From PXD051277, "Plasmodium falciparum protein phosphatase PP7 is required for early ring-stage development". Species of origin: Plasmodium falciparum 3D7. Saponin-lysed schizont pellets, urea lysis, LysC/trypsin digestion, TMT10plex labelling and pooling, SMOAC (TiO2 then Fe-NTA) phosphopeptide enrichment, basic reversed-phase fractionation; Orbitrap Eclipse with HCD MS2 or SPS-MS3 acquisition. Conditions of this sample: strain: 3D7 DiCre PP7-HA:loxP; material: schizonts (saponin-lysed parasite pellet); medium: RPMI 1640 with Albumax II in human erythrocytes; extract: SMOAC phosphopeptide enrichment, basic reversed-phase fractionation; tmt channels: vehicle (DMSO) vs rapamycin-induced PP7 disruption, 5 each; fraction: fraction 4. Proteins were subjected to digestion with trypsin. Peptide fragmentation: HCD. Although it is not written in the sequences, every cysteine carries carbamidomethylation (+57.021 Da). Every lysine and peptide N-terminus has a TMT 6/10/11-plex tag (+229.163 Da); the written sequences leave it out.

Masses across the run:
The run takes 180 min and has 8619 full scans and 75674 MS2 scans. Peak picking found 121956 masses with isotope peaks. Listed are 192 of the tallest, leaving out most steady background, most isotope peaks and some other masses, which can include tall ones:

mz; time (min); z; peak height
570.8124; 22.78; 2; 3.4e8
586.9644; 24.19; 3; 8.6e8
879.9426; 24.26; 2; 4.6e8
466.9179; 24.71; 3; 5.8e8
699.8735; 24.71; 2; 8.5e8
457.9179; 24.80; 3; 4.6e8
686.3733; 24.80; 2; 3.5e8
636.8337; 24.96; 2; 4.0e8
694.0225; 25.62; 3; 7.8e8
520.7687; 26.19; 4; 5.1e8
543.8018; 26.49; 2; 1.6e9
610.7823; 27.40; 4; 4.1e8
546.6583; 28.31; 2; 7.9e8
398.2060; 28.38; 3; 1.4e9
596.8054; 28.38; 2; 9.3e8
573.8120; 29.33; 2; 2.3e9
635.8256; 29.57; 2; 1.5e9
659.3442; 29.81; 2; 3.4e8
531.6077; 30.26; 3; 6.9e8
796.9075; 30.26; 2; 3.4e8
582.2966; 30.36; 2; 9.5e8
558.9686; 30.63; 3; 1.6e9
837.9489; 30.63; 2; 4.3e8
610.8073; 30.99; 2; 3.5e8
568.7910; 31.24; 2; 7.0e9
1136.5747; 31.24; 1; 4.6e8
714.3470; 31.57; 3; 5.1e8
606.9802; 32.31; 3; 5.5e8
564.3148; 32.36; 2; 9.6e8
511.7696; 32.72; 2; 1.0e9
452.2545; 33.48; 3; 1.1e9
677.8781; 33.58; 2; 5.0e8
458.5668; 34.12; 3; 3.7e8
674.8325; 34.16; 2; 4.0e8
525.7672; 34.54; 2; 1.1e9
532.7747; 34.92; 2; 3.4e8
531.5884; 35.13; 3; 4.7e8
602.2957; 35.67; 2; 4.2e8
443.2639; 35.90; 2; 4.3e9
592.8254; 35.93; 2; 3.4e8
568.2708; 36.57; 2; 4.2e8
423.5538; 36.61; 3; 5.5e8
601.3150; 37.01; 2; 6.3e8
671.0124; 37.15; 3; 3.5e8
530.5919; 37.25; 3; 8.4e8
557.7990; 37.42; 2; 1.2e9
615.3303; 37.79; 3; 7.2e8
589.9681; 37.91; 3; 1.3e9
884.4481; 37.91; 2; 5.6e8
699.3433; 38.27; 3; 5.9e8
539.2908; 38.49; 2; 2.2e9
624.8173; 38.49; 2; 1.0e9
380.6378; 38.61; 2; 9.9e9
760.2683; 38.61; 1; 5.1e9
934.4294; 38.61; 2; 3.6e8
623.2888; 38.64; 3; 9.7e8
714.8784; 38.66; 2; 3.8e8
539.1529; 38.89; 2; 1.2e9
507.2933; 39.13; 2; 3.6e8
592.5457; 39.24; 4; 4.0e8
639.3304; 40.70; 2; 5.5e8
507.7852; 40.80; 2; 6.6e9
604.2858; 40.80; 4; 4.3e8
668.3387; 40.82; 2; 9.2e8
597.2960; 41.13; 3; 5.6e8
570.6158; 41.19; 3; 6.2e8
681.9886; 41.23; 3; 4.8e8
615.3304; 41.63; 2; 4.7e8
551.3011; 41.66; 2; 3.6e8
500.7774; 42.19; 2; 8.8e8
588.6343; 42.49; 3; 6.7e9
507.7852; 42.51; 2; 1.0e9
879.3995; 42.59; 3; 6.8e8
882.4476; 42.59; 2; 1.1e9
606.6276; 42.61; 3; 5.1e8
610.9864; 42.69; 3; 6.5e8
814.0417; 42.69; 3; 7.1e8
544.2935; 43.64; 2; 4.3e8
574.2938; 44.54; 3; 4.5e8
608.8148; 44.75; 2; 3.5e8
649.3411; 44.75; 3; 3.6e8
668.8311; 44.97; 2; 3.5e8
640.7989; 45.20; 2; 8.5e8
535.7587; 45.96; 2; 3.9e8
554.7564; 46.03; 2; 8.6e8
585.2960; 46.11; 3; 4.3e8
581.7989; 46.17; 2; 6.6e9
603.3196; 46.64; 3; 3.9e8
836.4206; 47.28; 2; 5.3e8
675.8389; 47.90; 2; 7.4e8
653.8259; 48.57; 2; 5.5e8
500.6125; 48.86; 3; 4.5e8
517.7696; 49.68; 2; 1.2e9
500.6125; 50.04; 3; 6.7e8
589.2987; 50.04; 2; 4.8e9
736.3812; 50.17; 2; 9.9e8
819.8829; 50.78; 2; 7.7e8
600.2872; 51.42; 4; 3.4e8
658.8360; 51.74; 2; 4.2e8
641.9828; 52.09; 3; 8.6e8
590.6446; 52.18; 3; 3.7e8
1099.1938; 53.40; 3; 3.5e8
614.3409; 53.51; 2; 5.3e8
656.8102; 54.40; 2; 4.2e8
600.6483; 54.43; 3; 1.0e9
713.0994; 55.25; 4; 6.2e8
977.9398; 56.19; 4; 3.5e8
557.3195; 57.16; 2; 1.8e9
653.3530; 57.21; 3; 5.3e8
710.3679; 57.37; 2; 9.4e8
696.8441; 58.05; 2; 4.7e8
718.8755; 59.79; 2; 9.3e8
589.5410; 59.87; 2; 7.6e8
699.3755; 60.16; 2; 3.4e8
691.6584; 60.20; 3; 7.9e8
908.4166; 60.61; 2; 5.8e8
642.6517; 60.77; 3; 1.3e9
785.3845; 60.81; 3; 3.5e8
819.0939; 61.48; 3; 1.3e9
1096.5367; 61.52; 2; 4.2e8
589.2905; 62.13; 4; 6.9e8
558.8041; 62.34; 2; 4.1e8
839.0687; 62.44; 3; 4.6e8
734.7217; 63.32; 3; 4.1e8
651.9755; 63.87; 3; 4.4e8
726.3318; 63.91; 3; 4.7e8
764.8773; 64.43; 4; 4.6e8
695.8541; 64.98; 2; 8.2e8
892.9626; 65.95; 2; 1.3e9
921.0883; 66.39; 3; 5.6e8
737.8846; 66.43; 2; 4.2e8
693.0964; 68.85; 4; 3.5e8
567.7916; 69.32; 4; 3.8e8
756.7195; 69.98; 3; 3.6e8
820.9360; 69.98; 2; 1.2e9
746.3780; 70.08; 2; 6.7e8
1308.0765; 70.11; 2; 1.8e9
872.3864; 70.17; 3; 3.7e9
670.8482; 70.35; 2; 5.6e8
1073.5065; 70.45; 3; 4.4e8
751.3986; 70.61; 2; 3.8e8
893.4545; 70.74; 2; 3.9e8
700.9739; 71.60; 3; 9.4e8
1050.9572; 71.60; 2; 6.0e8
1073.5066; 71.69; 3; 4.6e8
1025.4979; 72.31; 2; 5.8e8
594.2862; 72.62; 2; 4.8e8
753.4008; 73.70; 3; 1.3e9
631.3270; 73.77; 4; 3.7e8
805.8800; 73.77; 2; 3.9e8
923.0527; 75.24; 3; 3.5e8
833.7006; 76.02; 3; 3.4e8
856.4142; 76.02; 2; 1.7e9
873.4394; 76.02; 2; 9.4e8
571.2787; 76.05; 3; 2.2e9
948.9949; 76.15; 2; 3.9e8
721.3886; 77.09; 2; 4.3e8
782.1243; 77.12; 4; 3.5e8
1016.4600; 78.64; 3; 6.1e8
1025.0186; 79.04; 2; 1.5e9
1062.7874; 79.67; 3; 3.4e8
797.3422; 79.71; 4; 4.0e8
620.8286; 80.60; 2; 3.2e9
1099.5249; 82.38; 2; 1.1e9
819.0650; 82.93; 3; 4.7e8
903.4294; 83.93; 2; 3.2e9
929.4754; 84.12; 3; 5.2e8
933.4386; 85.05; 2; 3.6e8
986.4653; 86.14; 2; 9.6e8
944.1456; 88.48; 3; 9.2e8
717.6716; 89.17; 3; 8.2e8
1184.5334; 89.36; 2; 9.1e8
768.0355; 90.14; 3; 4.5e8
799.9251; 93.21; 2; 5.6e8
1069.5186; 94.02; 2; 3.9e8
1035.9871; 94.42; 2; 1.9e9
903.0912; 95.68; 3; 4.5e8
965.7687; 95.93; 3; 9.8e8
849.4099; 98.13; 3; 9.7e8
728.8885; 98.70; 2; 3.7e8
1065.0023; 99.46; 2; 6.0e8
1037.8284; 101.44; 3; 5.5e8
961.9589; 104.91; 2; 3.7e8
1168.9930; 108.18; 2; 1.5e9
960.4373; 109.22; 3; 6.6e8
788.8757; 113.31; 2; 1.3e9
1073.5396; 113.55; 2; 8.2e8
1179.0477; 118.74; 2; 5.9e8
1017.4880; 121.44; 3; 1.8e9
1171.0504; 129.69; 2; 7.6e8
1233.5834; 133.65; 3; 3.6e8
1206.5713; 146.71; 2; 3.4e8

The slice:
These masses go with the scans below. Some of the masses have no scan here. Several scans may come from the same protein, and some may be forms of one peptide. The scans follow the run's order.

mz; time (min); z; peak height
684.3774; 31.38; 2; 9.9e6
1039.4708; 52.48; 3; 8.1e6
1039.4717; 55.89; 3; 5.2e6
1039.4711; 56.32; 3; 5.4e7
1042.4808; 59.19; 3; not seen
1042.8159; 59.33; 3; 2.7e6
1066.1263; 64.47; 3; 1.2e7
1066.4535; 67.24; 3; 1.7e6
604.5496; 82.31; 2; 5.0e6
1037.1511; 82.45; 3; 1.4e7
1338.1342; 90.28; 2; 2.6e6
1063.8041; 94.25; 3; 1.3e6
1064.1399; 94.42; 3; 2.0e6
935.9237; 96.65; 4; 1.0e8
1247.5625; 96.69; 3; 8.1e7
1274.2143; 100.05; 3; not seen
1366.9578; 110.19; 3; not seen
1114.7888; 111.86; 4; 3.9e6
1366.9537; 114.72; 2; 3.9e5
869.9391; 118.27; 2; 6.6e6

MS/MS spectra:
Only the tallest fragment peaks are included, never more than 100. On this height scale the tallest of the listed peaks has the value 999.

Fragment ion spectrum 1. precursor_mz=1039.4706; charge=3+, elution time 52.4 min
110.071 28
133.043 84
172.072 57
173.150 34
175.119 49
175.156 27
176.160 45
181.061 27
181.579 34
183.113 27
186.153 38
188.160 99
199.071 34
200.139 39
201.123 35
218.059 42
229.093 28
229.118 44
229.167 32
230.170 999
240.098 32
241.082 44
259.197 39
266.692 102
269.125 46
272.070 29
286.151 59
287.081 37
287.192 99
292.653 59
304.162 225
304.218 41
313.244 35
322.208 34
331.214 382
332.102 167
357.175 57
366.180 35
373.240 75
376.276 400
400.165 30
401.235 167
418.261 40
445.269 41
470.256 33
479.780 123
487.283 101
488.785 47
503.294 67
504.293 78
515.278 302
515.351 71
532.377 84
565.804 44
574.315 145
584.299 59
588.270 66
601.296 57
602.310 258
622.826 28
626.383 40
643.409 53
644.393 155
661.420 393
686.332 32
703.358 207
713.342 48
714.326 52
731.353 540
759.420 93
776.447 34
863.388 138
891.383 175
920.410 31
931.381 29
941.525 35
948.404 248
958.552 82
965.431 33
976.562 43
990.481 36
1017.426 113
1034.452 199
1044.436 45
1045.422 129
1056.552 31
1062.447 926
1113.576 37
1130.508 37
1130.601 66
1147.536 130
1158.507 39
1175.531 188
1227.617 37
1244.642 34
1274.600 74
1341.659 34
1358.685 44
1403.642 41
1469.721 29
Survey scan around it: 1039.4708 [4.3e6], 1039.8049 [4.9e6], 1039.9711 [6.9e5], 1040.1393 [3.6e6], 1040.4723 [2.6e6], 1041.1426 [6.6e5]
Ions assigned:
mz,ion
376.276,y1 +K
532.377,y2 +R
266.692,y2^2+
661.420,y3 +E
331.214,y3^2+
776.447,y4 +D
445.269,y5^2+ +L
287.192,b1 +G
401.235,b2 +N
515.278,b3 +N
602.310,b4 +S
731.353,b5 +E
891.383,b6 +C
948.404,b7 +G
1062.447,b8 +N
1175.531,b9 +I
1274.600,b10 +V
1403.642,b11 +E
515.351,y2-NH3
643.409,y3-H2O
644.393,y3-NH3
322.208,y3-H2O^2+
759.420,y4-NH3
958.552,y6-H3PO4
479.780,y6-H3PO4^2+
1130.601,y8-H3PO4
565.804,y8-H3PO4^2+
1244.642,y9-H3PO4
622.826,y9-H3PO4^2+
1358.685,y10-H3PO4
584.299,b4-H2O
713.342,b5-H2O
714.326,b5-NH3
931.381,b7-NH3
1044.436,b8-H2O
1045.422,b8-NH3
1158.507,b9-NH3
259.197,a1
373.240,a2
487.283,a3
574.315,a4
703.358,a5
863.388,a6
920.410,a7
1034.452,a8
1147.536,a9
172.072,int(GN)
201.123,int(VE-CO)
218.059,int(CG)
229.093,int(NN)
229.118,int(VE)
286.151,int(ER)
332.102,int(CGN)
133.043,C(cam) immonium
230.170,intact tag
Best candidate: GNNSECGNIVEEQNNGDS[+79.9663]LDERK
ID confidence: 99%
Source protein: Uncharacterized protein (PF3D7_0822900, Q8IB63)

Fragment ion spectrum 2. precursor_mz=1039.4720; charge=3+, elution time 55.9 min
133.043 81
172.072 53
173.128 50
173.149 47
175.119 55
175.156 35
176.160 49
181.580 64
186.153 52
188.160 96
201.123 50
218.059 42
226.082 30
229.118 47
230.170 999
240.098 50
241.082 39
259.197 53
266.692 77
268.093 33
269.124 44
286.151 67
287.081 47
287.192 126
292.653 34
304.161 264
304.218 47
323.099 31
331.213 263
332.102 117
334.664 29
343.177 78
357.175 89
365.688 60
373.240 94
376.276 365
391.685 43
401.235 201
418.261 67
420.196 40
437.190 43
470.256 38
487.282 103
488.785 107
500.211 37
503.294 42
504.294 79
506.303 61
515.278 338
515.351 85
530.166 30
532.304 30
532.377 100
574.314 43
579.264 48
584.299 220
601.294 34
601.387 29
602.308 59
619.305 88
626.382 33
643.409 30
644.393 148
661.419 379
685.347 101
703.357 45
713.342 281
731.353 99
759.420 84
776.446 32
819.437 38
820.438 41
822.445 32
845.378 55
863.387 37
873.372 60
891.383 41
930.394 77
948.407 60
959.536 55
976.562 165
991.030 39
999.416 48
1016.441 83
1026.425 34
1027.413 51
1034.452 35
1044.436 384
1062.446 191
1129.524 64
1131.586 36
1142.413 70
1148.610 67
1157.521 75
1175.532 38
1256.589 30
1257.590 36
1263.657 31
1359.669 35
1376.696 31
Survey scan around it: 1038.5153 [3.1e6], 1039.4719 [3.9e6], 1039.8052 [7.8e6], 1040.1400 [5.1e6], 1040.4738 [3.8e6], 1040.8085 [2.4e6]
The same precursor as scan 1, but 3 min later. A modification may sit on another residue here, which would move the fragments between the two sites. The peaks in common include that scan's b2, b3, y1, y2, y2^2+, y3, y3^2+ and y4.
Ions assigned:
mz,ion
376.276,y1 +K
532.377,y2 +R
266.692,y2^2+
661.419,y3 +E
331.213,y3^2+
776.446,y4 +D
976.562,y6 +SL
488.785,y6^2+
1148.610,y8 +GD
1376.696,y10 +NN
287.192,b1 +G
401.235,b2 +N
515.278,b3 +N
1142.413,b8
515.351,y2-NH3
643.409,y3-H2O
644.393,y3-NH3
759.420,y4-NH3
959.536,y6-NH3
1131.586,y8-NH3
1359.669,y10-NH3
584.299,b4-H3PO4
713.342,b5-H3PO4
873.372,b6-H3PO4
930.394,b7-H3PO4
1044.436,b8-H3PO4
1157.521,b9-H3PO4
1256.589,b10-H3PO4
259.197,a1
373.240,a2
487.282,a3
172.072,int(GN)
173.128,int(SL-CO)
201.123,int(SL)
218.059,int(CG)
229.118,int(VE)
286.151,int(ER)
332.102,int(CGN)
133.043,C(cam) immonium
230.170,intact tag
1257.590,b10-H3PO4 iso1
Best candidate: GNNS[+79.9663]ECGNIVEEQNNGDSLDERK
ID confidence: 99%
Source protein: Uncharacterized protein (PF3D7_0822900, Q8IB63)

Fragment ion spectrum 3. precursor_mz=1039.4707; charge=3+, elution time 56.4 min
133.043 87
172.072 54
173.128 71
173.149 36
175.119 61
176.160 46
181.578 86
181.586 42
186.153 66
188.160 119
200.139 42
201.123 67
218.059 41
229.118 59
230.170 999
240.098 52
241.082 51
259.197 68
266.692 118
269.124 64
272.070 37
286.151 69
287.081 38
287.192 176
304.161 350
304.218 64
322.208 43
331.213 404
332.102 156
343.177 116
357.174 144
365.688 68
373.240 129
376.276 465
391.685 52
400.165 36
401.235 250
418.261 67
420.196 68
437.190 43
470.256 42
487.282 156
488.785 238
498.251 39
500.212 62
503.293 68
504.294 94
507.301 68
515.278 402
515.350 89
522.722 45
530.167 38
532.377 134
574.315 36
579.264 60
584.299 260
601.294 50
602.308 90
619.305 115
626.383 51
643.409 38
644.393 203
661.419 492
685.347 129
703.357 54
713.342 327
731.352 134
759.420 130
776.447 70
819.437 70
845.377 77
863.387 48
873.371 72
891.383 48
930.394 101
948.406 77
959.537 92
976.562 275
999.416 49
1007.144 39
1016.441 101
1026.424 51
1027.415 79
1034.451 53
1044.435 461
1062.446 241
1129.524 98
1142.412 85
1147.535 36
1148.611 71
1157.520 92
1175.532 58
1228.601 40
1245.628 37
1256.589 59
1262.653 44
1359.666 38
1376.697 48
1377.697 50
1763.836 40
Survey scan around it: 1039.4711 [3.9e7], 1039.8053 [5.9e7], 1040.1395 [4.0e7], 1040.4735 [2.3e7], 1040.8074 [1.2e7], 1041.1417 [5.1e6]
The same precursor as scan 1, but 4 min later. A modification may sit on another residue here, which would move the fragments between the two sites. The peaks in common include scan 1's b2, b3, y1, y2, y2^2+, y3, y3^2+ and y4.
Ions assigned:
mz,ion
376.276,y1 +K
532.377,y2 +R
266.692,y2^2+
661.419,y3 +E
331.213,y3^2+
776.447,y4 +D
976.562,y6 +SL
488.785,y6^2+
1148.611,y8 +GD
1262.653,y9 +N
1376.697,y10 +N
287.192,b1 +G
401.235,b2 +N
515.278,b3 +N
1142.412,b8
515.350,y2-NH3
643.409,y3-H2O
644.393,y3-NH3
322.208,y3-H2O^2+
759.420,y4-NH3
959.537,y6-NH3
1245.628,y9-NH3
1359.666,y10-NH3
498.251,b3-NH3
584.299,b4-H3PO4
713.342,b5-H3PO4
873.371,b6-H3PO4
930.394,b7-H3PO4
1044.435,b8-H3PO4
1157.520,b9-H3PO4
1256.589,b10-H3PO4
259.197,a1
373.240,a2
487.282,a3
172.072,int(GN)
173.128,int(SL-CO)
201.123,int(SL)
218.059,int(CG)
229.118,int(VE)
286.151,int(ER)
332.102,int(CGN)
133.043,C(cam) immonium
230.170,intact tag
1377.697,y10 iso1
Best candidate: GNNS[+79.9663]ECGNIVEEQNNGDSLDERK
ID confidence: 99%
Source protein: Uncharacterized protein (PF3D7_0822900, Q8IB63)

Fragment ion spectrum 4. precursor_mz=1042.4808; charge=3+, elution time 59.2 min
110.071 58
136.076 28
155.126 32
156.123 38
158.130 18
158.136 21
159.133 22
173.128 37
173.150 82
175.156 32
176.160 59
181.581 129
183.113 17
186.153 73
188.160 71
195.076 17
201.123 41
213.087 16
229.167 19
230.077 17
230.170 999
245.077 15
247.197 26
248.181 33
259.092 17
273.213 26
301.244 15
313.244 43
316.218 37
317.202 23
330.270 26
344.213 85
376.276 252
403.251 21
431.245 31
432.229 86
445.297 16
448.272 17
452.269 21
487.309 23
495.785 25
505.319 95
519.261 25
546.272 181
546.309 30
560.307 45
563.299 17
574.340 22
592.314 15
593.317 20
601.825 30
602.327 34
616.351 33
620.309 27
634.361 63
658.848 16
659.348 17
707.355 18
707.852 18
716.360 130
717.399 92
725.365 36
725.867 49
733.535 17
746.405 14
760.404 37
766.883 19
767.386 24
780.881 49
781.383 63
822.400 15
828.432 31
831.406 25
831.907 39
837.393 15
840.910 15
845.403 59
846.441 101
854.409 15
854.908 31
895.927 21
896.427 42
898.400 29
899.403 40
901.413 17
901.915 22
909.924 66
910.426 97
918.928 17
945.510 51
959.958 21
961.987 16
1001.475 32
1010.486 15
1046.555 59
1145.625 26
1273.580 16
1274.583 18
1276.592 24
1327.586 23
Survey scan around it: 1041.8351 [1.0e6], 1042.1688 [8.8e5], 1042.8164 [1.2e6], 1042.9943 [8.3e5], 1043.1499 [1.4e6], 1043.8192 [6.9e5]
Ions assigned:
mz,ion
376.276,y1 +K
505.319,y2 +E
634.361,y3 +E
344.213,b1 +N
431.245,b2 +S
546.272,b3 +D
452.269,b4^2+ +K
495.785,b5^2+ +S
560.307,b6^2+ +E
487.309,y2-H2O
616.351,y3-H2O
717.399,y4-CH4SO
846.441,y5-CH4SO
945.510,y6-CH4SO
1046.555,y7-CH4SO
1145.625,y8-CH4SO
601.825,b7-H3PO4^2+
658.848,b8-H3PO4^2+
716.360,b9-H3PO4^2+
780.881,b10-H3PO4^2+
845.403,b11-H3PO4^2+
909.924,b12-H3PO4^2+
316.218,a1
403.251,a2
574.340,int(KSE)
230.170,intact tag
602.327,b7-H3PO4^2+ iso1
659.348,b8-H3PO4^2+ iso1
781.383,b10-H3PO4^2+ iso1
910.426,b12-H3PO4^2+ iso1
Best candidate: NSDKSET[+79.9663]NDEEEVTVEM[+15.9949]EEK
ID confidence: 98%
Source protein: Uncharacterized protein (PF3D7_0822900, Q8IB63)

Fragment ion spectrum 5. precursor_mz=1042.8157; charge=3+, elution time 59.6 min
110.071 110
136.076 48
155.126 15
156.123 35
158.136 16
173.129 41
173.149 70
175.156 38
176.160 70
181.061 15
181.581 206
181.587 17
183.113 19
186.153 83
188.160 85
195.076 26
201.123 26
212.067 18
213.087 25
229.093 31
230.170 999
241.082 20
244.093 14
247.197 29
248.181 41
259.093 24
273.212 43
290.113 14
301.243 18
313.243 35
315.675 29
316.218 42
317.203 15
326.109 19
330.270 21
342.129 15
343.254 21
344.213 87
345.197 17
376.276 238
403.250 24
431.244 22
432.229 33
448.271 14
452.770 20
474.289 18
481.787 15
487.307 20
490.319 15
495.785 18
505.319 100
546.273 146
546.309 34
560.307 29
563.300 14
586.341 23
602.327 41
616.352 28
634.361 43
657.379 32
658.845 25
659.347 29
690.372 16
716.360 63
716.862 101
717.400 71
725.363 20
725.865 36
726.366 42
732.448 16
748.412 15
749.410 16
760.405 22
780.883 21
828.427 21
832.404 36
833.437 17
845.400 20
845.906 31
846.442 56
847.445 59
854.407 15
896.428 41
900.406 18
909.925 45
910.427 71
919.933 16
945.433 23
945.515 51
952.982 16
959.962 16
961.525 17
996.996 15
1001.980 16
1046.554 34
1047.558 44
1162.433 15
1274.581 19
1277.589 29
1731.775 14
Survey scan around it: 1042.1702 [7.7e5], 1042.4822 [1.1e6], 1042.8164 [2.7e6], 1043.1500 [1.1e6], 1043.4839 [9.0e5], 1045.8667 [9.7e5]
Ions assigned:
mz,ion
376.276,y1 +K
505.319,y2 +E
634.361,y3 +E
344.213,b1 +N
431.244,b2 +S
546.273,b3 +D
495.785,b5^2+ +KS
560.307,b6^2+ +E
487.307,y2-H2O
616.352,y3-H2O
717.400,y4-CH4SO
846.442,y5-CH4SO
945.515,y6-CH4SO
1046.554,y7-CH4SO
658.845,b8-H3PO4^2+
716.360,b9-H3PO4^2+
780.883,b10-H3PO4^2+
845.400,b11-H3PO4^2+
909.925,b12-H3PO4^2+
316.218,a1
403.250,a2
230.170,intact tag
659.347,b8-H3PO4^2+ iso1
716.862,b9-H3PO4^2+ iso1
845.906,b11-H3PO4^2+ iso1
847.445,y5-CH4SO iso1
910.427,b12-H3PO4^2+ iso1
1047.558,y7-CH4SO iso1
Best candidate: NSDKSET[+79.9663]NDEEEVTVEM[+15.9949]EEK with an M+1 precursor
ID confidence: 95%
Source protein: Uncharacterized protein (PF3D7_0822900, Q8IB63)

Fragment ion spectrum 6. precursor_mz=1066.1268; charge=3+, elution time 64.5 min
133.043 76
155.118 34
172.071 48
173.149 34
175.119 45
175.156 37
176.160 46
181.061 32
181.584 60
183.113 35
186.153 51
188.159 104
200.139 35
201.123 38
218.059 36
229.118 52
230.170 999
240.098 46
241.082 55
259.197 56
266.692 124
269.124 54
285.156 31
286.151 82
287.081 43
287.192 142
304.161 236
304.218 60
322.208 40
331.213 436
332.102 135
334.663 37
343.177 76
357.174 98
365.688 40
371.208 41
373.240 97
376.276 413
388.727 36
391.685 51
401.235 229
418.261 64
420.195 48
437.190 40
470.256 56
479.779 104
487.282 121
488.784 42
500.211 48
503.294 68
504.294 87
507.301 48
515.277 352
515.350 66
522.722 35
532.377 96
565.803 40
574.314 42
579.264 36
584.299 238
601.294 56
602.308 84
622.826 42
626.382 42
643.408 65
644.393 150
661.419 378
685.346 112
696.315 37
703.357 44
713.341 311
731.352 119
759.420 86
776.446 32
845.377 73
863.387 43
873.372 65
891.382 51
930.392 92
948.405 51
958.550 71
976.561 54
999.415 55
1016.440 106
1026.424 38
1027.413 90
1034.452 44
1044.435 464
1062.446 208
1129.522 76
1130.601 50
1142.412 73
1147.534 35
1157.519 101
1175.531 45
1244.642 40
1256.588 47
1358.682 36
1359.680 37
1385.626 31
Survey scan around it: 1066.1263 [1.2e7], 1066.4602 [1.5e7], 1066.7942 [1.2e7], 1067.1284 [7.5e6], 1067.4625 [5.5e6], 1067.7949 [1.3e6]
Compared with scan 2, the neutral mass is about 79.96 Da heavier. The peaks in common include scan 2's b3, b8, y1, y2, y2^2+, y3, y3^2+ and y4.
Ions assigned:
mz,ion
376.276,y1 +K
532.377,y2 +R
266.692,y2^2+
661.419,y3 +E
331.213,y3^2+
776.446,y4 +D
388.727,y4^2+
287.192,b1 +G
401.235,b2 +N
515.277,b3 +N
1142.412,b8
515.350,y2-NH3
643.408,y3-H2O
644.393,y3-NH3
322.208,y3-H2O^2+
759.420,y4-NH3
958.550,y6-H3PO4
479.779,y6-H3PO4^2+
1130.601,y8-H3PO4
565.803,y8-H3PO4^2+
1244.642,y9-H3PO4
622.826,y9-H3PO4^2+
1358.682,y10-H3PO4
584.299,b4-H3PO4
713.341,b5-H3PO4
873.372,b6-H3PO4
930.392,b7-H3PO4
1044.435,b8-H3PO4
1157.519,b9-H3PO4
1256.588,b10-H3PO4
1385.626,b11-H3PO4
259.197,a1
373.240,a2
487.282,a3
172.071,int(GN)
201.123,int(VE-CO)
218.059,int(CG)
229.118,int(VE)
285.156,int(GNI)
286.151,int(ER)
332.102,int(CGN)
133.043,C(cam) immonium
230.170,intact tag
1359.680,y10-H3PO4 iso1
Best candidate: GNNS[+79.9663]ECGNIVEEQNNGDS[+79.9663]LDERK
ID confidence: 99%
Source protein: Uncharacterized protein (PF3D7_0822900, Q8IB63)

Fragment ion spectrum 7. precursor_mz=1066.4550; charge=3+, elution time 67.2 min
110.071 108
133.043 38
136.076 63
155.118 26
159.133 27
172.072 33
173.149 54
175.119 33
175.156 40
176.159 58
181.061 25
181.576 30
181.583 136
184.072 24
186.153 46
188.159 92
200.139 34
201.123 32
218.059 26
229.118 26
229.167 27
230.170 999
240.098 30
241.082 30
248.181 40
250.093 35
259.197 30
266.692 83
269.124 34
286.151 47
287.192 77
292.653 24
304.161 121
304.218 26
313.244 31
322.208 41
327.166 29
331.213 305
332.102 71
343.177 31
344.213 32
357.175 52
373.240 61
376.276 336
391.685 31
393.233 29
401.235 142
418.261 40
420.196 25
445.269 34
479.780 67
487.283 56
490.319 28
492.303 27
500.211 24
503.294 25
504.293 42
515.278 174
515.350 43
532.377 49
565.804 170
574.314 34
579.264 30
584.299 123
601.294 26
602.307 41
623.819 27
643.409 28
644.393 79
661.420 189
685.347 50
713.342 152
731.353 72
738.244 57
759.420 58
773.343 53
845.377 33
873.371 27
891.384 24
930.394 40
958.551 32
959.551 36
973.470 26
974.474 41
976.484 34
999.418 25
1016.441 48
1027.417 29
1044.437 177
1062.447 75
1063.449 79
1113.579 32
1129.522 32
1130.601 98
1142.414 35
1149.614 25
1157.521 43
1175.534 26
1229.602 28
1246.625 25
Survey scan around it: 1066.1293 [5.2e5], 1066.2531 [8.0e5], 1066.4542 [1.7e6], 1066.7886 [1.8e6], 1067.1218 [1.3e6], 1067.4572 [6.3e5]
Relative to scan 6, this peptide measures about 0.98 Da heavier. Shared peaks include that scan's b2, b3, b8, y1, y2, y2^2+, y3 and y3^2+.
Ions assigned:
mz,ion
376.276,y1 +K
532.377,y2 +R
266.692,y2^2+
661.420,y3 +E
331.213,y3^2+
445.269,y5^2+ +LD
287.192,b1 +G
401.235,b2 +N
515.278,b3 +N
1142.414,b8
515.350,y2-NH3
643.409,y3-H2O
644.393,y3-NH3
322.208,y3-H2O^2+
759.420,y4-NH3
958.551,y6-H3PO4
479.780,y6-H3PO4^2+
1130.601,y8-H3PO4
565.804,y8-H3PO4^2+
584.299,b4-H3PO4
713.342,b5-H3PO4
873.371,b6-H3PO4
930.394,b7-H3PO4
1044.437,b8-H3PO4
1157.521,b9-H3PO4
259.197,a1
373.240,a2
487.283,a3
172.072,int(GN)
201.123,int(VE-CO)
218.059,int(CG)
229.118,int(VE)
286.151,int(ER)
332.102,int(CGN)
133.043,C(cam) immonium
230.170,intact tag
959.551,y6-H3PO4 iso1
Best candidate: GNNS[+79.9663]ECGNIVEEQNN[+0.9840]GDS[+79.9663]LDERK
ID confidence: 80%
Source protein: Uncharacterized protein (PF3D7_0822900, Q8IB63), if the peptide is right

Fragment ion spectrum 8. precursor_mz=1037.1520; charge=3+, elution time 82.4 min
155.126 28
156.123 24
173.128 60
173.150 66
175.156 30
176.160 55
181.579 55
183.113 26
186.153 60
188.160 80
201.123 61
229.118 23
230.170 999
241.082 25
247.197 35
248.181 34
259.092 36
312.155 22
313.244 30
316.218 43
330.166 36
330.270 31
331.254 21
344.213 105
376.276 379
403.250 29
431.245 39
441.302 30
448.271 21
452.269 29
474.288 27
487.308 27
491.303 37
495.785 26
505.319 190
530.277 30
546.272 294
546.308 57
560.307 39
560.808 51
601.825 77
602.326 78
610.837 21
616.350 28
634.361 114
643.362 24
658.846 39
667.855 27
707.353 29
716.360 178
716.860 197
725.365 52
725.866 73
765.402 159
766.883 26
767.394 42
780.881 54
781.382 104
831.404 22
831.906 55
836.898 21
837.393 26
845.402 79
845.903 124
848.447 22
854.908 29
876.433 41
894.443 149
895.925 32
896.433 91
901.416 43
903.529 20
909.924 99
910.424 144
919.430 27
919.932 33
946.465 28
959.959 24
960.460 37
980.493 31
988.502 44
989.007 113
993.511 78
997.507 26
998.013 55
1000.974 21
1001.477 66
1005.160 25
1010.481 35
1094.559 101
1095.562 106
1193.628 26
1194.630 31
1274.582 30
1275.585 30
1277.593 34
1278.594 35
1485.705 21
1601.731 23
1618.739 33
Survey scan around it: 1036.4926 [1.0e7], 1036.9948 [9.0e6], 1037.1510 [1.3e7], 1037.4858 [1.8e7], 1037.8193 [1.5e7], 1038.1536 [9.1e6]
Compared with scan 4, the neutral mass is about 15.99 Da lighter. Shared peaks include that scan's b2, b3, b4^2+, b5^2+, b6^2+, y1, y2 and y3.
Ions assigned:
mz,ion
376.276,y1 +K
505.319,y2 +E
634.361,y3 +E
765.402,y4 +M
894.443,y5 +E
993.511,y6 +V
1094.559,y7 +T
1193.628,y8 +V
344.213,b1 +N
431.245,b2 +S
546.272,b3 +D
903.529,b4 +K
452.269,b4^2+
495.785,b5^2+ +S
560.307,b6^2+ +E
487.308,y2-H2O
616.350,y3-H2O
876.433,y5-H2O
601.825,b7-H3PO4^2+
658.846,b8-H3PO4^2+
716.360,b9-H3PO4^2+
780.881,b10-H3PO4^2+
845.402,b11-H3PO4^2+
909.924,b12-H3PO4^2+
316.218,a1
403.250,a2
312.155,int(EVT-H2O)
330.166,int(EVT)
230.170,intact tag
560.808,b6^2+ iso1
602.326,b7-H3PO4^2+ iso1
716.860,b9-H3PO4^2+ iso1
845.903,b11-H3PO4^2+ iso1
910.424,b12-H3PO4^2+ iso1
1095.562,y7 iso1
1194.630,y8 iso1
Best candidate: NSDKSET[+79.9663]NDEEEVTVEMEEK
ID confidence: 98%
Source protein: Uncharacterized protein (PF3D7_0822900, Q8IB63)

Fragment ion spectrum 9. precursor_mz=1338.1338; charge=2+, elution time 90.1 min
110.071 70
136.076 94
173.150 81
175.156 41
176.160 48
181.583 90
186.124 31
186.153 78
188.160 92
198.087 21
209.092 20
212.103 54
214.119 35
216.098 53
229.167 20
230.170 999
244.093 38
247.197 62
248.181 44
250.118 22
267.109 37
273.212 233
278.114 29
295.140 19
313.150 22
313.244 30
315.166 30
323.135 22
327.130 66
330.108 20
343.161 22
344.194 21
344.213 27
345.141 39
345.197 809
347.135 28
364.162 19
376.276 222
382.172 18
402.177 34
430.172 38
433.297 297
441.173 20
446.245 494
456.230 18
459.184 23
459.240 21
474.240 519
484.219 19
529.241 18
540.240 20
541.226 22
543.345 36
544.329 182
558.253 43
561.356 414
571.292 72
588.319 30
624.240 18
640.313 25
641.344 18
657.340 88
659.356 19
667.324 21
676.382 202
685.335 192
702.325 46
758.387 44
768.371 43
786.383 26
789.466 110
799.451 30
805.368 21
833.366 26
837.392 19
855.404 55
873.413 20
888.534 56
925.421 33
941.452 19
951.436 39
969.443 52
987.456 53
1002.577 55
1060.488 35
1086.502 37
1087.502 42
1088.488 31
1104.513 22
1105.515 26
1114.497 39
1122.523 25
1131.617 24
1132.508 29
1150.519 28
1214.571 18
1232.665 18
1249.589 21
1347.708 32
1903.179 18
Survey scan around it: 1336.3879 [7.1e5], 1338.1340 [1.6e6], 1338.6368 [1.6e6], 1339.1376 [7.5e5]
Ions assigned:
mz,ion
376.276,y1 +K
433.297,y2 +G
561.356,y3 +Q
676.382,y4 +D
789.466,y5 +I
888.534,y6 +V
1002.577,y7 +N
1131.617,y8 +E
345.197,b1 +D
474.240,b2 +E
571.292,b3 +P
685.335,b4 +N
786.383,b5 +T
873.413,b6 +S
987.456,b7 +N
1150.519,b8 +Y
1249.589,b9 +V
543.345,y3-H2O
544.329,y3-NH3
659.356,y4-NH3
456.230,b2-H2O
667.324,b4-H2O
768.371,b5-H2O
855.404,b6-H2O
969.443,b7-H2O
1132.508,b8-H2O
446.245,a2
657.340,a4
758.387,a5
1122.523,a8
186.124,int(VN-CO)
198.087,int(NT-H2O)
212.103,int(PN)
214.119,int(VN)
216.098,int(NT)
244.093,int(EN)
250.118,int(NY-CO)
278.114,int(NY)
295.140,int(PNT-H2O)
313.150,int(PNT)
343.161,int(ENV)
136.076,Y immonium
230.170,intact tag
Best candidate: DEPNTSNYVNT[+79.9663]ENVIDQGK
ID confidence: 98%
Source protein: Uncharacterized protein (PF3D7_0822900, Q8IB63)

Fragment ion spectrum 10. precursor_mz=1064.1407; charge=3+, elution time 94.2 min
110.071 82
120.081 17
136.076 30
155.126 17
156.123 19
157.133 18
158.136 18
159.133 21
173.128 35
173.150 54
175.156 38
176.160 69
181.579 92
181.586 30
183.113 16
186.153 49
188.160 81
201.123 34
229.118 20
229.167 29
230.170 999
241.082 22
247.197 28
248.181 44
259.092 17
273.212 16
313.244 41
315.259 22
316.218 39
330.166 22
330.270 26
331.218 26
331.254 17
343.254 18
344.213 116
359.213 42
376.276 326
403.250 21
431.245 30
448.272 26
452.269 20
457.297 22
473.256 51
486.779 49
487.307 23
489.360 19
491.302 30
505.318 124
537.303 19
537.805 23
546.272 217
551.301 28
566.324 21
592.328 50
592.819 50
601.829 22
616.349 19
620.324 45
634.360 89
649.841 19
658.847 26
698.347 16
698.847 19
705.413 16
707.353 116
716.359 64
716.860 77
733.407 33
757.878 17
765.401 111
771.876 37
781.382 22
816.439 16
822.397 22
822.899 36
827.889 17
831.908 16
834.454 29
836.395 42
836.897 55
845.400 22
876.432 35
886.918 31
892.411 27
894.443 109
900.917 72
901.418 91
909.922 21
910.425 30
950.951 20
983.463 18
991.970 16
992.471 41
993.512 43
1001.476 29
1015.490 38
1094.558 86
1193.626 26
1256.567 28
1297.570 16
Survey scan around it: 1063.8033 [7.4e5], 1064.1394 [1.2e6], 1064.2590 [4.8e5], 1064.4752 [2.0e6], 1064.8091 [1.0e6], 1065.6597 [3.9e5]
Ions assigned:
mz,ion
376.276,y1 +K
505.318,y2 +E
634.360,y3 +E
765.401,y4 +M
894.443,y5 +E
993.512,y6 +V
344.213,b1 +N
431.245,b2 +S
546.272,b3 +D
452.269,b4^2+ +K
487.307,y2-H2O
616.349,y3-H2O
876.432,y5-H2O
1256.567,y8-NH3
486.779,b5-H3PO4^2+
551.301,b6-H3PO4^2+
601.829,b7-H3PO4^2+
658.847,b8-H3PO4^2+
716.359,b9-H3PO4^2+
845.400,b11-H3PO4^2+
909.922,b12-H3PO4^2+
316.218,a1
403.250,a2
230.170,intact tag
716.860,b9-H3PO4^2+ iso1
910.425,b12-H3PO4^2+ iso1
Best candidate: NSDKS[+79.9663]ETNDEEEVT[+79.9663]VEMEEK with an M+1 precursor
ID confidence: 95%
Source protein: Uncharacterized protein (PF3D7_0822900, Q8IB63)

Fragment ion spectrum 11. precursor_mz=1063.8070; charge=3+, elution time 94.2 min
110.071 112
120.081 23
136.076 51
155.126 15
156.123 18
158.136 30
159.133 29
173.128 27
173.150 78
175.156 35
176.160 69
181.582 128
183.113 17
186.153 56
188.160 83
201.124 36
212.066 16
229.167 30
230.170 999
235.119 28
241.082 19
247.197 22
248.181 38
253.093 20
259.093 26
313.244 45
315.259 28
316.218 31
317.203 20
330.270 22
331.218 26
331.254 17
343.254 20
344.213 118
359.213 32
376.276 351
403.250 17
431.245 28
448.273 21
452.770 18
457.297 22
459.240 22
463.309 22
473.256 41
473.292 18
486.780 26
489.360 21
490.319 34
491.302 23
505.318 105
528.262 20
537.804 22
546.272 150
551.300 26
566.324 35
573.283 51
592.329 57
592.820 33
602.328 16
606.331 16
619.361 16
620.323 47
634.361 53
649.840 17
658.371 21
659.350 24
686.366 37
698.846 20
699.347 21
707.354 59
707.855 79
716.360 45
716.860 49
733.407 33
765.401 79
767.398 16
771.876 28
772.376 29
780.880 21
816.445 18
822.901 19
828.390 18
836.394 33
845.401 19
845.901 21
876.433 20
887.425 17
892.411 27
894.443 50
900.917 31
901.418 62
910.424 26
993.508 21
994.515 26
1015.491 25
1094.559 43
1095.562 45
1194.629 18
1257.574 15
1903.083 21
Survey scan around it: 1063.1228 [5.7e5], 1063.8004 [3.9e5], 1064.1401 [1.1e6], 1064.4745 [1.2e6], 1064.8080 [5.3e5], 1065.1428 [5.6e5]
Relative to scan 8, this peptide measures about 79.96 Da heavier. Shared peaks include that scan's b2, b3, y1, y2, y3, y4, y5 and y6.
Ions assigned:
mz,ion
376.276,y1 +K
505.318,y2 +E
634.361,y3 +E
765.401,y4 +M
894.443,y5 +E
993.508,y6 +V
344.213,b1 +N
431.245,b2 +S
546.272,b3 +D
876.433,y5-H2O
528.262,b3-H2O
486.780,b5-H3PO4^2+
551.300,b6-H3PO4^2+
716.360,b9-H3PO4^2+
780.880,b10-H3PO4^2+
845.401,b11-H3PO4^2+
316.218,a1
403.250,a2
230.170,intact tag
716.860,b9-H3PO4^2+ iso1
845.901,b11-H3PO4^2+ iso1
994.515,y6 iso1
Best candidate: NSDKS[+79.9663]ETNDEEEVT[+79.9663]VEMEEK
ID confidence: 95%
Source protein: Uncharacterized protein (PF3D7_0822900, Q8IB63)

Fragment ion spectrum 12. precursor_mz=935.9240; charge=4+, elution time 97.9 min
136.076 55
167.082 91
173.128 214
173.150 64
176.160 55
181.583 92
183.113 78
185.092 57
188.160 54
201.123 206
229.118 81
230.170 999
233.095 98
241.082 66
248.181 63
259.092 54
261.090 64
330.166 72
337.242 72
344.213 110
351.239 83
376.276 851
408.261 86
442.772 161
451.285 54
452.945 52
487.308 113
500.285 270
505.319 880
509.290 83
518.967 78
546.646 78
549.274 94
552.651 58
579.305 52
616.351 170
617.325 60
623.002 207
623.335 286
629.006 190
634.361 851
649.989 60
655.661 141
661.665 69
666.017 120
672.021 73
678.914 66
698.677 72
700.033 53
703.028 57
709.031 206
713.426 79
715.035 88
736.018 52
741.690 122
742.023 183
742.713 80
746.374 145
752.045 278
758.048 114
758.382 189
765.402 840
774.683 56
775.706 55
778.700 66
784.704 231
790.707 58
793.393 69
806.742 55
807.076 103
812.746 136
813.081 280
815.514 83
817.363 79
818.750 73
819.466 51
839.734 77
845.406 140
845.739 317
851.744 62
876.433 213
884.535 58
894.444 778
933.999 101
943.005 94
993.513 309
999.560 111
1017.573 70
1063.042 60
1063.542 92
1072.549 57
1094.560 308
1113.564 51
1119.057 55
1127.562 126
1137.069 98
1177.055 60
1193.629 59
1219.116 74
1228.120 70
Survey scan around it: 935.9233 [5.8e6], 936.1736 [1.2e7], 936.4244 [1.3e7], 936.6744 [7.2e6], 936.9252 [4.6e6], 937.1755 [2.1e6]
Relative to scan 11, the neutral mass is about 551.27 Da heavier. Recurring here: scan 11's b1, y1, y2, y3, y4, y5 and y6.
Ions assigned:
mz,ion
376.276,y1 +K
505.319,y2 +E
634.361,y3 +E
765.402,y4 +M
894.444,y5 +E
993.513,y6 +V
1094.560,y7 +T
1193.629,y8 +V
344.213,b1 +N
351.239,b2^2+ +K
815.514,b3 +N
408.261,b3^2+
549.274,b5^2+ +S[+79.9663]D
487.308,y2-H2O
616.351,y3-H2O
876.433,y5-H2O
884.535,b4-H3PO4
442.772,b4-H3PO4^2+
999.560,b5-H3PO4
500.285,b5-H3PO4^2+
678.914,b6-H3PO4^2+
173.128,int(VT-CO)
183.113,int(VT-H2O)
201.123,int(VT)
229.118,int(EV)
233.095,int(EM-CO)
241.082,int(EE-H2O)
259.092,int(EE)
261.090,int(EM)
330.166,int(EVT)
230.170,intact tag
Best candidate: NKNS[+79.9663]DKS[+79.9663]ET[+79.9663]NDEEEVTVEMEEK
ID confidence: 98%
Source protein: Uncharacterized protein (PF3D7_0822900, Q8IB63)

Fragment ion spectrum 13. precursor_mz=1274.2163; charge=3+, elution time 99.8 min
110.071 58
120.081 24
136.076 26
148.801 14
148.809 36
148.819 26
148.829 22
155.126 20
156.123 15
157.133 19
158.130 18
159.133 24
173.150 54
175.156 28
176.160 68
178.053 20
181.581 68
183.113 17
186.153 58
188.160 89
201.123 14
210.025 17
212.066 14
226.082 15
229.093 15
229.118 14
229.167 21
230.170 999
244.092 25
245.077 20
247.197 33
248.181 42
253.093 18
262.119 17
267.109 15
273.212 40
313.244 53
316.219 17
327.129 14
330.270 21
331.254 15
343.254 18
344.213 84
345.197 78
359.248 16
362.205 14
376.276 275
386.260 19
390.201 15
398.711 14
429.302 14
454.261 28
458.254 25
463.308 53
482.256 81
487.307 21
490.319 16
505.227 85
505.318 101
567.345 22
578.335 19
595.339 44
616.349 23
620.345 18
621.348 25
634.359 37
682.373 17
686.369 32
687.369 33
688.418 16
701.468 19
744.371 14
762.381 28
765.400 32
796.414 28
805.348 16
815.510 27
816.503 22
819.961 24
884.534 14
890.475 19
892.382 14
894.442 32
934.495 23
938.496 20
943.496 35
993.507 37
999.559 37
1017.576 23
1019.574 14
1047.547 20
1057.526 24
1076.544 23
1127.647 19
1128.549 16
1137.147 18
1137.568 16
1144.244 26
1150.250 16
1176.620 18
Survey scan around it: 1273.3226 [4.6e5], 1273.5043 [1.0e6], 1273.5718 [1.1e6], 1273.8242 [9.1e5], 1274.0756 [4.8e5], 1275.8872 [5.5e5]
Against scan 12, the neutral mass is about 79.96 Da heavier. Recurring here: that scan's b1, b3, y1, y2, y3, y4, y5 and y6.
Ions assigned:
mz,ion
376.276,y1 +K
505.318,y2 +E
634.359,y3 +E
765.400,y4 +M
894.442,y5 +E
993.507,y6 +V
344.213,b1 +N
701.468,b2 +K
815.510,b3 +N
359.248,y1-NH3
487.307,y2-H2O
616.349,y3-H2O
1076.544,y7-H3PO4
884.534,b4-H3PO4
999.559,b5-H3PO4
316.219,a1
230.170,intact tag
Best candidate: NKNS[+79.9663]DKS[+79.9663]ET[+79.9663]NDEEEVT[+79.9663]VEMEEK
ID confidence: 80%
Source protein: Uncharacterized protein (PF3D7_0822900, Q8IB63), if the peptide is right

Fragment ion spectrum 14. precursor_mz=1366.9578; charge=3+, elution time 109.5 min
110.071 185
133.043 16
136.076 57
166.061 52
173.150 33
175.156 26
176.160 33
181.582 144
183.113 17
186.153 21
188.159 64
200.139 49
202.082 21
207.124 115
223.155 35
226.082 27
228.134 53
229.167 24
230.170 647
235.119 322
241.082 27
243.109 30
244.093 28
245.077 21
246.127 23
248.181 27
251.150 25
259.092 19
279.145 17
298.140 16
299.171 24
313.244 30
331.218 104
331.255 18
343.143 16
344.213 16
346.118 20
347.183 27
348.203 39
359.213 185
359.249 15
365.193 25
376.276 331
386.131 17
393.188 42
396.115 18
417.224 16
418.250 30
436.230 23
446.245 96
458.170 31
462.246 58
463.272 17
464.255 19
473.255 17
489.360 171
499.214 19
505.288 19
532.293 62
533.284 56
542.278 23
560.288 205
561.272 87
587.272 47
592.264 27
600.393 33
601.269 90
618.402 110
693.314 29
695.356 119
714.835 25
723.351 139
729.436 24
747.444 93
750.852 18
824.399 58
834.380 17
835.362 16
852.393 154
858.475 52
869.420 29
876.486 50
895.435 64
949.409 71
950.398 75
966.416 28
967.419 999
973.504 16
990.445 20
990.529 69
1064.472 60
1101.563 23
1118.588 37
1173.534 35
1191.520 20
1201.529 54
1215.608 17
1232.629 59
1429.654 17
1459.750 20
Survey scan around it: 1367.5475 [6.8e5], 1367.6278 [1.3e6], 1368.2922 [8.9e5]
Ions assigned:
mz,ion
376.276,y1 +K
489.360,y2 +L
618.402,y3 +E
747.444,y4 +E
876.486,y5 +E
990.529,y6 +N
1118.588,y7 +Q
1232.629,y8 +N
1459.750,y10 +NI
359.213,b1 +E
446.245,b2 +S
560.288,b3 +N
723.351,b4 +Y
852.393,b5 +E
967.419,b6 +D
1064.472,b7 +P
1201.529,b8 +H
601.269,b8^2+
714.835,b10^2+ +LN
359.249,y1-NH3
600.393,y3-H2O
729.436,y4-H2O
858.475,y5-H2O
973.504,y6-NH3
1101.563,y7-NH3
1215.608,y8-NH3
542.278,b3-H2O
834.380,b5-H2O
835.362,b5-NH3
949.409,b6-H2O
950.398,b6-NH3
592.264,b8-H2O^2+
331.218,a1
418.250,a2
532.293,a3
695.356,a4
824.399,a5
1173.534,a8
200.139,int(LN-CO)
202.082,int(SN)
207.124,int(PH-CO)
223.155,int(HL-CO)
226.082,int(NE-H2O)
228.134,int(LN)
235.119,int(PH)
241.082,int(EE-H2O)
243.109,int(NQ)
244.093,int(NE)
245.077,int(ED)
251.150,int(HL)
259.092,int(EE)
299.171,int(LNA)
346.118,int(NAC)
348.203,int(PHL)
365.193,int(HLN)
436.230,int(HLNA)
462.246,int(PHLN)
533.284,int(PHLNA)
693.314,int(PHLNAC)
110.071,H immonium
133.043,C(cam) immonium
136.076,Y immonium
230.170,intact tag
Best candidate: ESNYEDPHLNACLSDS[+79.9663]NIDGVNINQNEEELK
ID confidence: 50%
Lower-ranked matches: ESNYEDPHLNACLS[+79.9663]DSNIDGVNINQNEEELK 45%
Positional isomers that this scan does not fully resolve.
Source protein: Uncharacterized protein (PF3D7_0822900, Q8IB63)

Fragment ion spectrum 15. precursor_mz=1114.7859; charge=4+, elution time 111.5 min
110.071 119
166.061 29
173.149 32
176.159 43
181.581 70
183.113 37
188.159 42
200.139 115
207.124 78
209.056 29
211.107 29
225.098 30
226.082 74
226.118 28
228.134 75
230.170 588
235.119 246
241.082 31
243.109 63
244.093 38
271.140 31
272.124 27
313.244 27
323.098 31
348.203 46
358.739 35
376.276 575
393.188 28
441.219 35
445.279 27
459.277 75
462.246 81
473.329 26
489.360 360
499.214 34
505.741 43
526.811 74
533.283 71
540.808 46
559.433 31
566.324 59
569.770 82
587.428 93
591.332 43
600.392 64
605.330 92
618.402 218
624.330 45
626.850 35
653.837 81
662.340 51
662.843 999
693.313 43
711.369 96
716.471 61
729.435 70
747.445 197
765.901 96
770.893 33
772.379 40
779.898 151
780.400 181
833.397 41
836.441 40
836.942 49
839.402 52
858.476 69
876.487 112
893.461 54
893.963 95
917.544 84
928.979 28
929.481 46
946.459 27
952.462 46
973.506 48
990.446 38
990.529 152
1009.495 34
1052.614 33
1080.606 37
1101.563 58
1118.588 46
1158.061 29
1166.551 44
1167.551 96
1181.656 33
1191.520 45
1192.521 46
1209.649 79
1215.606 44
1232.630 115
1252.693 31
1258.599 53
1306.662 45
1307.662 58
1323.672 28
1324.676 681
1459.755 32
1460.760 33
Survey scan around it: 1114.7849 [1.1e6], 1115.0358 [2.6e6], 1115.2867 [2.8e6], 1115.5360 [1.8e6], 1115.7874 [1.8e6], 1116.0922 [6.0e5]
Ions assigned:
mz,ion
376.276,y1 +K
489.360,y2 +L
618.402,y3 +E
747.445,y4 +E
876.487,y5 +E
990.529,y6 +N
1118.588,y7 +Q
1232.630,y8 +N
1459.755,y10 +NI
587.428,b1 +K
716.471,b2 +E
358.739,b2^2+
917.544,b4 +SN
459.277,b4^2+
1080.606,b5 +Y
540.808,b5^2+
1209.649,b6 +E
605.330,b6^2+
1324.676,b7 +D
662.843,b7^2+
711.369,b8^2+ +P
779.898,b9^2+ +H
836.441,b10^2+ +L
893.461,b11^2+ +N
928.979,b12^2+ +A
600.392,y3-H2O
729.435,y4-H2O
858.476,y5-H2O
973.506,y6-NH3
1101.563,y7-NH3
1215.606,y8-NH3
1306.662,b7-H2O
1307.662,b7-NH3
653.837,b7-H2O^2+
770.893,b9-H2O^2+
1158.061,b16-NH3^2+
559.433,a1
1052.614,a5
1181.656,a6
200.139,int(LN-CO)
207.124,int(PH-CO)
226.082,int(NE-H2O)
228.134,int(LN)
235.119,int(PH)
243.109,int(NQ)
244.093,int(NE)
271.140,int(GVN)
272.124,int(DGV)
348.203,int(PHL)
462.246,int(PHLN)
533.283,int(PHLNA)
693.313,int(PHLNAC)
110.071,H immonium
230.170,intact tag
780.400,b9^2+ iso1
836.942,b10^2+ iso1
893.963,b11^2+ iso1
929.481,b12^2+ iso1
1460.760,y10 iso1
Best candidate: KESNYEDPHLNACLSDS[+79.9663]NIDGVNINQNEEELK
ID confidence: 60%
Lower-ranked matches: KESNYEDPHLNACLS[+79.9663]DSNIDGVNINQNEEELK 35%
Positional isomers that this scan does not fully resolve.
Source protein: Uncharacterized protein (PF3D7_0822900, Q8IB63)

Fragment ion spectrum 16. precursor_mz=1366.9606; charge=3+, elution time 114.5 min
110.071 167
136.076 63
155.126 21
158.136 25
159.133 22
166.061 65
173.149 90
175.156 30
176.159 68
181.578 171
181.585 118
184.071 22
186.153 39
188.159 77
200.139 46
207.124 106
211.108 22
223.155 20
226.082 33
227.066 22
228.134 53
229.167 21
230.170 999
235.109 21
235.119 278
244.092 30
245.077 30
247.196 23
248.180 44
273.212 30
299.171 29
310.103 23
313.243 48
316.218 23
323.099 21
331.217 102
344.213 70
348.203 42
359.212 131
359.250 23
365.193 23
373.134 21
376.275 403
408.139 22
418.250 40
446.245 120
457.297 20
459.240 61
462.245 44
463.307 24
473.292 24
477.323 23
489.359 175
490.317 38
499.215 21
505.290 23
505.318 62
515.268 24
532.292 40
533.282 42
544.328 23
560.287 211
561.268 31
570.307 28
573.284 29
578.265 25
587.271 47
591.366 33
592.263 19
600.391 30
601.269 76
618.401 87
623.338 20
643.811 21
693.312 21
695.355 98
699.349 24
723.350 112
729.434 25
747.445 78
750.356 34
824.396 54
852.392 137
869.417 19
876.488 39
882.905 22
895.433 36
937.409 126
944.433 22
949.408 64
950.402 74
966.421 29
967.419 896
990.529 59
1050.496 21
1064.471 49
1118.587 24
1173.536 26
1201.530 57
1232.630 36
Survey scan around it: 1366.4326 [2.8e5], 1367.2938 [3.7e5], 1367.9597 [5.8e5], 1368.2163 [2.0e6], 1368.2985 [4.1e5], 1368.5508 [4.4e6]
Ions assigned:
mz,ion
376.275,y1 +K
489.359,y2 +L
618.401,y3 +E
747.445,y4 +E
876.488,y5 +E
990.529,y6 +N
1118.587,y7 +Q
1232.630,y8 +N
359.212,b1 +E
446.245,b2 +S
560.287,b3 +N
723.350,b4 +Y
852.392,b5 +E
967.419,b6 +D
1064.471,b7 +P
1201.530,b8 +H
601.269,b8^2+
750.356,b11^2+ +LNA
359.250,y1-NH3
600.391,y3-H2O
729.434,y4-H2O
949.408,b6-H2O
950.402,b6-NH3
592.263,b8-H2O^2+
331.217,a1
418.250,a2
532.292,a3
695.355,a4
824.396,a5
1173.536,a8
200.139,int(LN-CO)
207.124,int(PH-CO)
226.082,int(NE-H2O)
227.066,int(ED-H2O)
228.134,int(LN)
235.119,int(PH)
244.092,int(NE)
245.077,int(ED)
299.171,int(LNA)
348.203,int(PHL)
365.193,int(HLN)
373.134,int(NEE)
408.139,int(YED)
462.245,int(PHLN)
533.282,int(PHLNA)
693.312,int(PHLNAC)
110.071,H immonium
136.076,Y immonium
230.170,intact tag
Best candidate: ESNYEDPHLNACLSDS[+79.9663]NIDGVNINQNEEELK
ID confidence: 50%
Lower-ranked matches: ESNYEDPHLNACLS[+79.9663]DSNIDGVNINQNEEELK 45%
Positional isomers that this scan does not fully resolve.
Source protein: Uncharacterized protein (PF3D7_0822900, Q8IB63)

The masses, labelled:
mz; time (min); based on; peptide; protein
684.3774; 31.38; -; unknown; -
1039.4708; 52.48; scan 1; GNNSECGNIVEEQNNGDS[+79.9663]LDERK; Uncharacterized protein (Q8IB63)
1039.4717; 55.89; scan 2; GNNS[+79.9663]ECGNIVEEQNNGDSLDERK; Uncharacterized protein (Q8IB63)
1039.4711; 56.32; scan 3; GNNS[+79.9663]ECGNIVEEQNNGDSLDERK; Uncharacterized protein (Q8IB63)
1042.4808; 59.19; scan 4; NSDKSET[+79.9663]NDEEEVTVEM[+15.9949]EEK; Uncharacterized protein (Q8IB63)
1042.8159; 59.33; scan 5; NSDKSET[+79.9663]NDEEEVTVEM[+15.9949]EEK with an M+1 precursor; Uncharacterized protein (Q8IB63)
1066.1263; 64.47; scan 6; GNNS[+79.9663]ECGNIVEEQNNGDS[+79.9663]LDERK; Uncharacterized protein (Q8IB63)
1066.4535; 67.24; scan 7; GNNS[+79.9663]ECGNIVEEQNN[+0.9840]GDS[+79.9663]LDERK (uncertain); Uncharacterized protein (Q8IB63), if the peptide is right
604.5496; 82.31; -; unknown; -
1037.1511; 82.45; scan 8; NSDKSET[+79.9663]NDEEEVTVEMEEK; Uncharacterized protein (Q8IB63)
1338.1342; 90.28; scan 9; DEPNTSNYVNT[+79.9663]ENVIDQGK; Uncharacterized protein (Q8IB63)
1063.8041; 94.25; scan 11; NSDKS[+79.9663]ETNDEEEVT[+79.9663]VEMEEK; Uncharacterized protein (Q8IB63)
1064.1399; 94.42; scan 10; NSDKS[+79.9663]ETNDEEEVT[+79.9663]VEMEEK with an M+1 precursor; Uncharacterized protein (Q8IB63)
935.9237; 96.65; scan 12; NKNS[+79.9663]DKS[+79.9663]ET[+79.9663]NDEEEVTVEMEEK; Uncharacterized protein (Q8IB63)
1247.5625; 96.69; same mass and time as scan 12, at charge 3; NKNS[+79.9663]DKS[+79.9663]ET[+79.9663]NDEEEVTVEMEEK; Uncharacterized protein (Q8IB63)
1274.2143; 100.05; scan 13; NKNS[+79.9663]DKS[+79.9663]ET[+79.9663]NDEEEVT[+79.9663]VEMEEK (uncertain); Uncharacterized protein (Q8IB63), if the peptide is right
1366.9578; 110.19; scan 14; ESNYEDPHLNACLSDS[+79.9663]NIDGVNINQNEEELK (site uncertain); Uncharacterized protein (Q8IB63)
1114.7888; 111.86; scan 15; KESNYEDPHLNACLSDS[+79.9663]NIDGVNINQNEEELK (site uncertain); Uncharacterized protein (Q8IB63)
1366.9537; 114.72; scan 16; ESNYEDPHLNACLSDS[+79.9663]NIDGVNINQNEEELK (site uncertain); Uncharacterized protein (Q8IB63)
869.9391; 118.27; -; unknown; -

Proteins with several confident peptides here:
- Scans 1, 2, 3, 4, 5, 6, 8, 9, 10, 11, 12, 14, 15 and 16: 6 peptides of Uncharacterized protein (PF3D7_0822900, Q8IB63). These scans cover residues 215-236, 385-426 and 438-469 of its 1176 residues. Scans 7 and 13 may belong here too.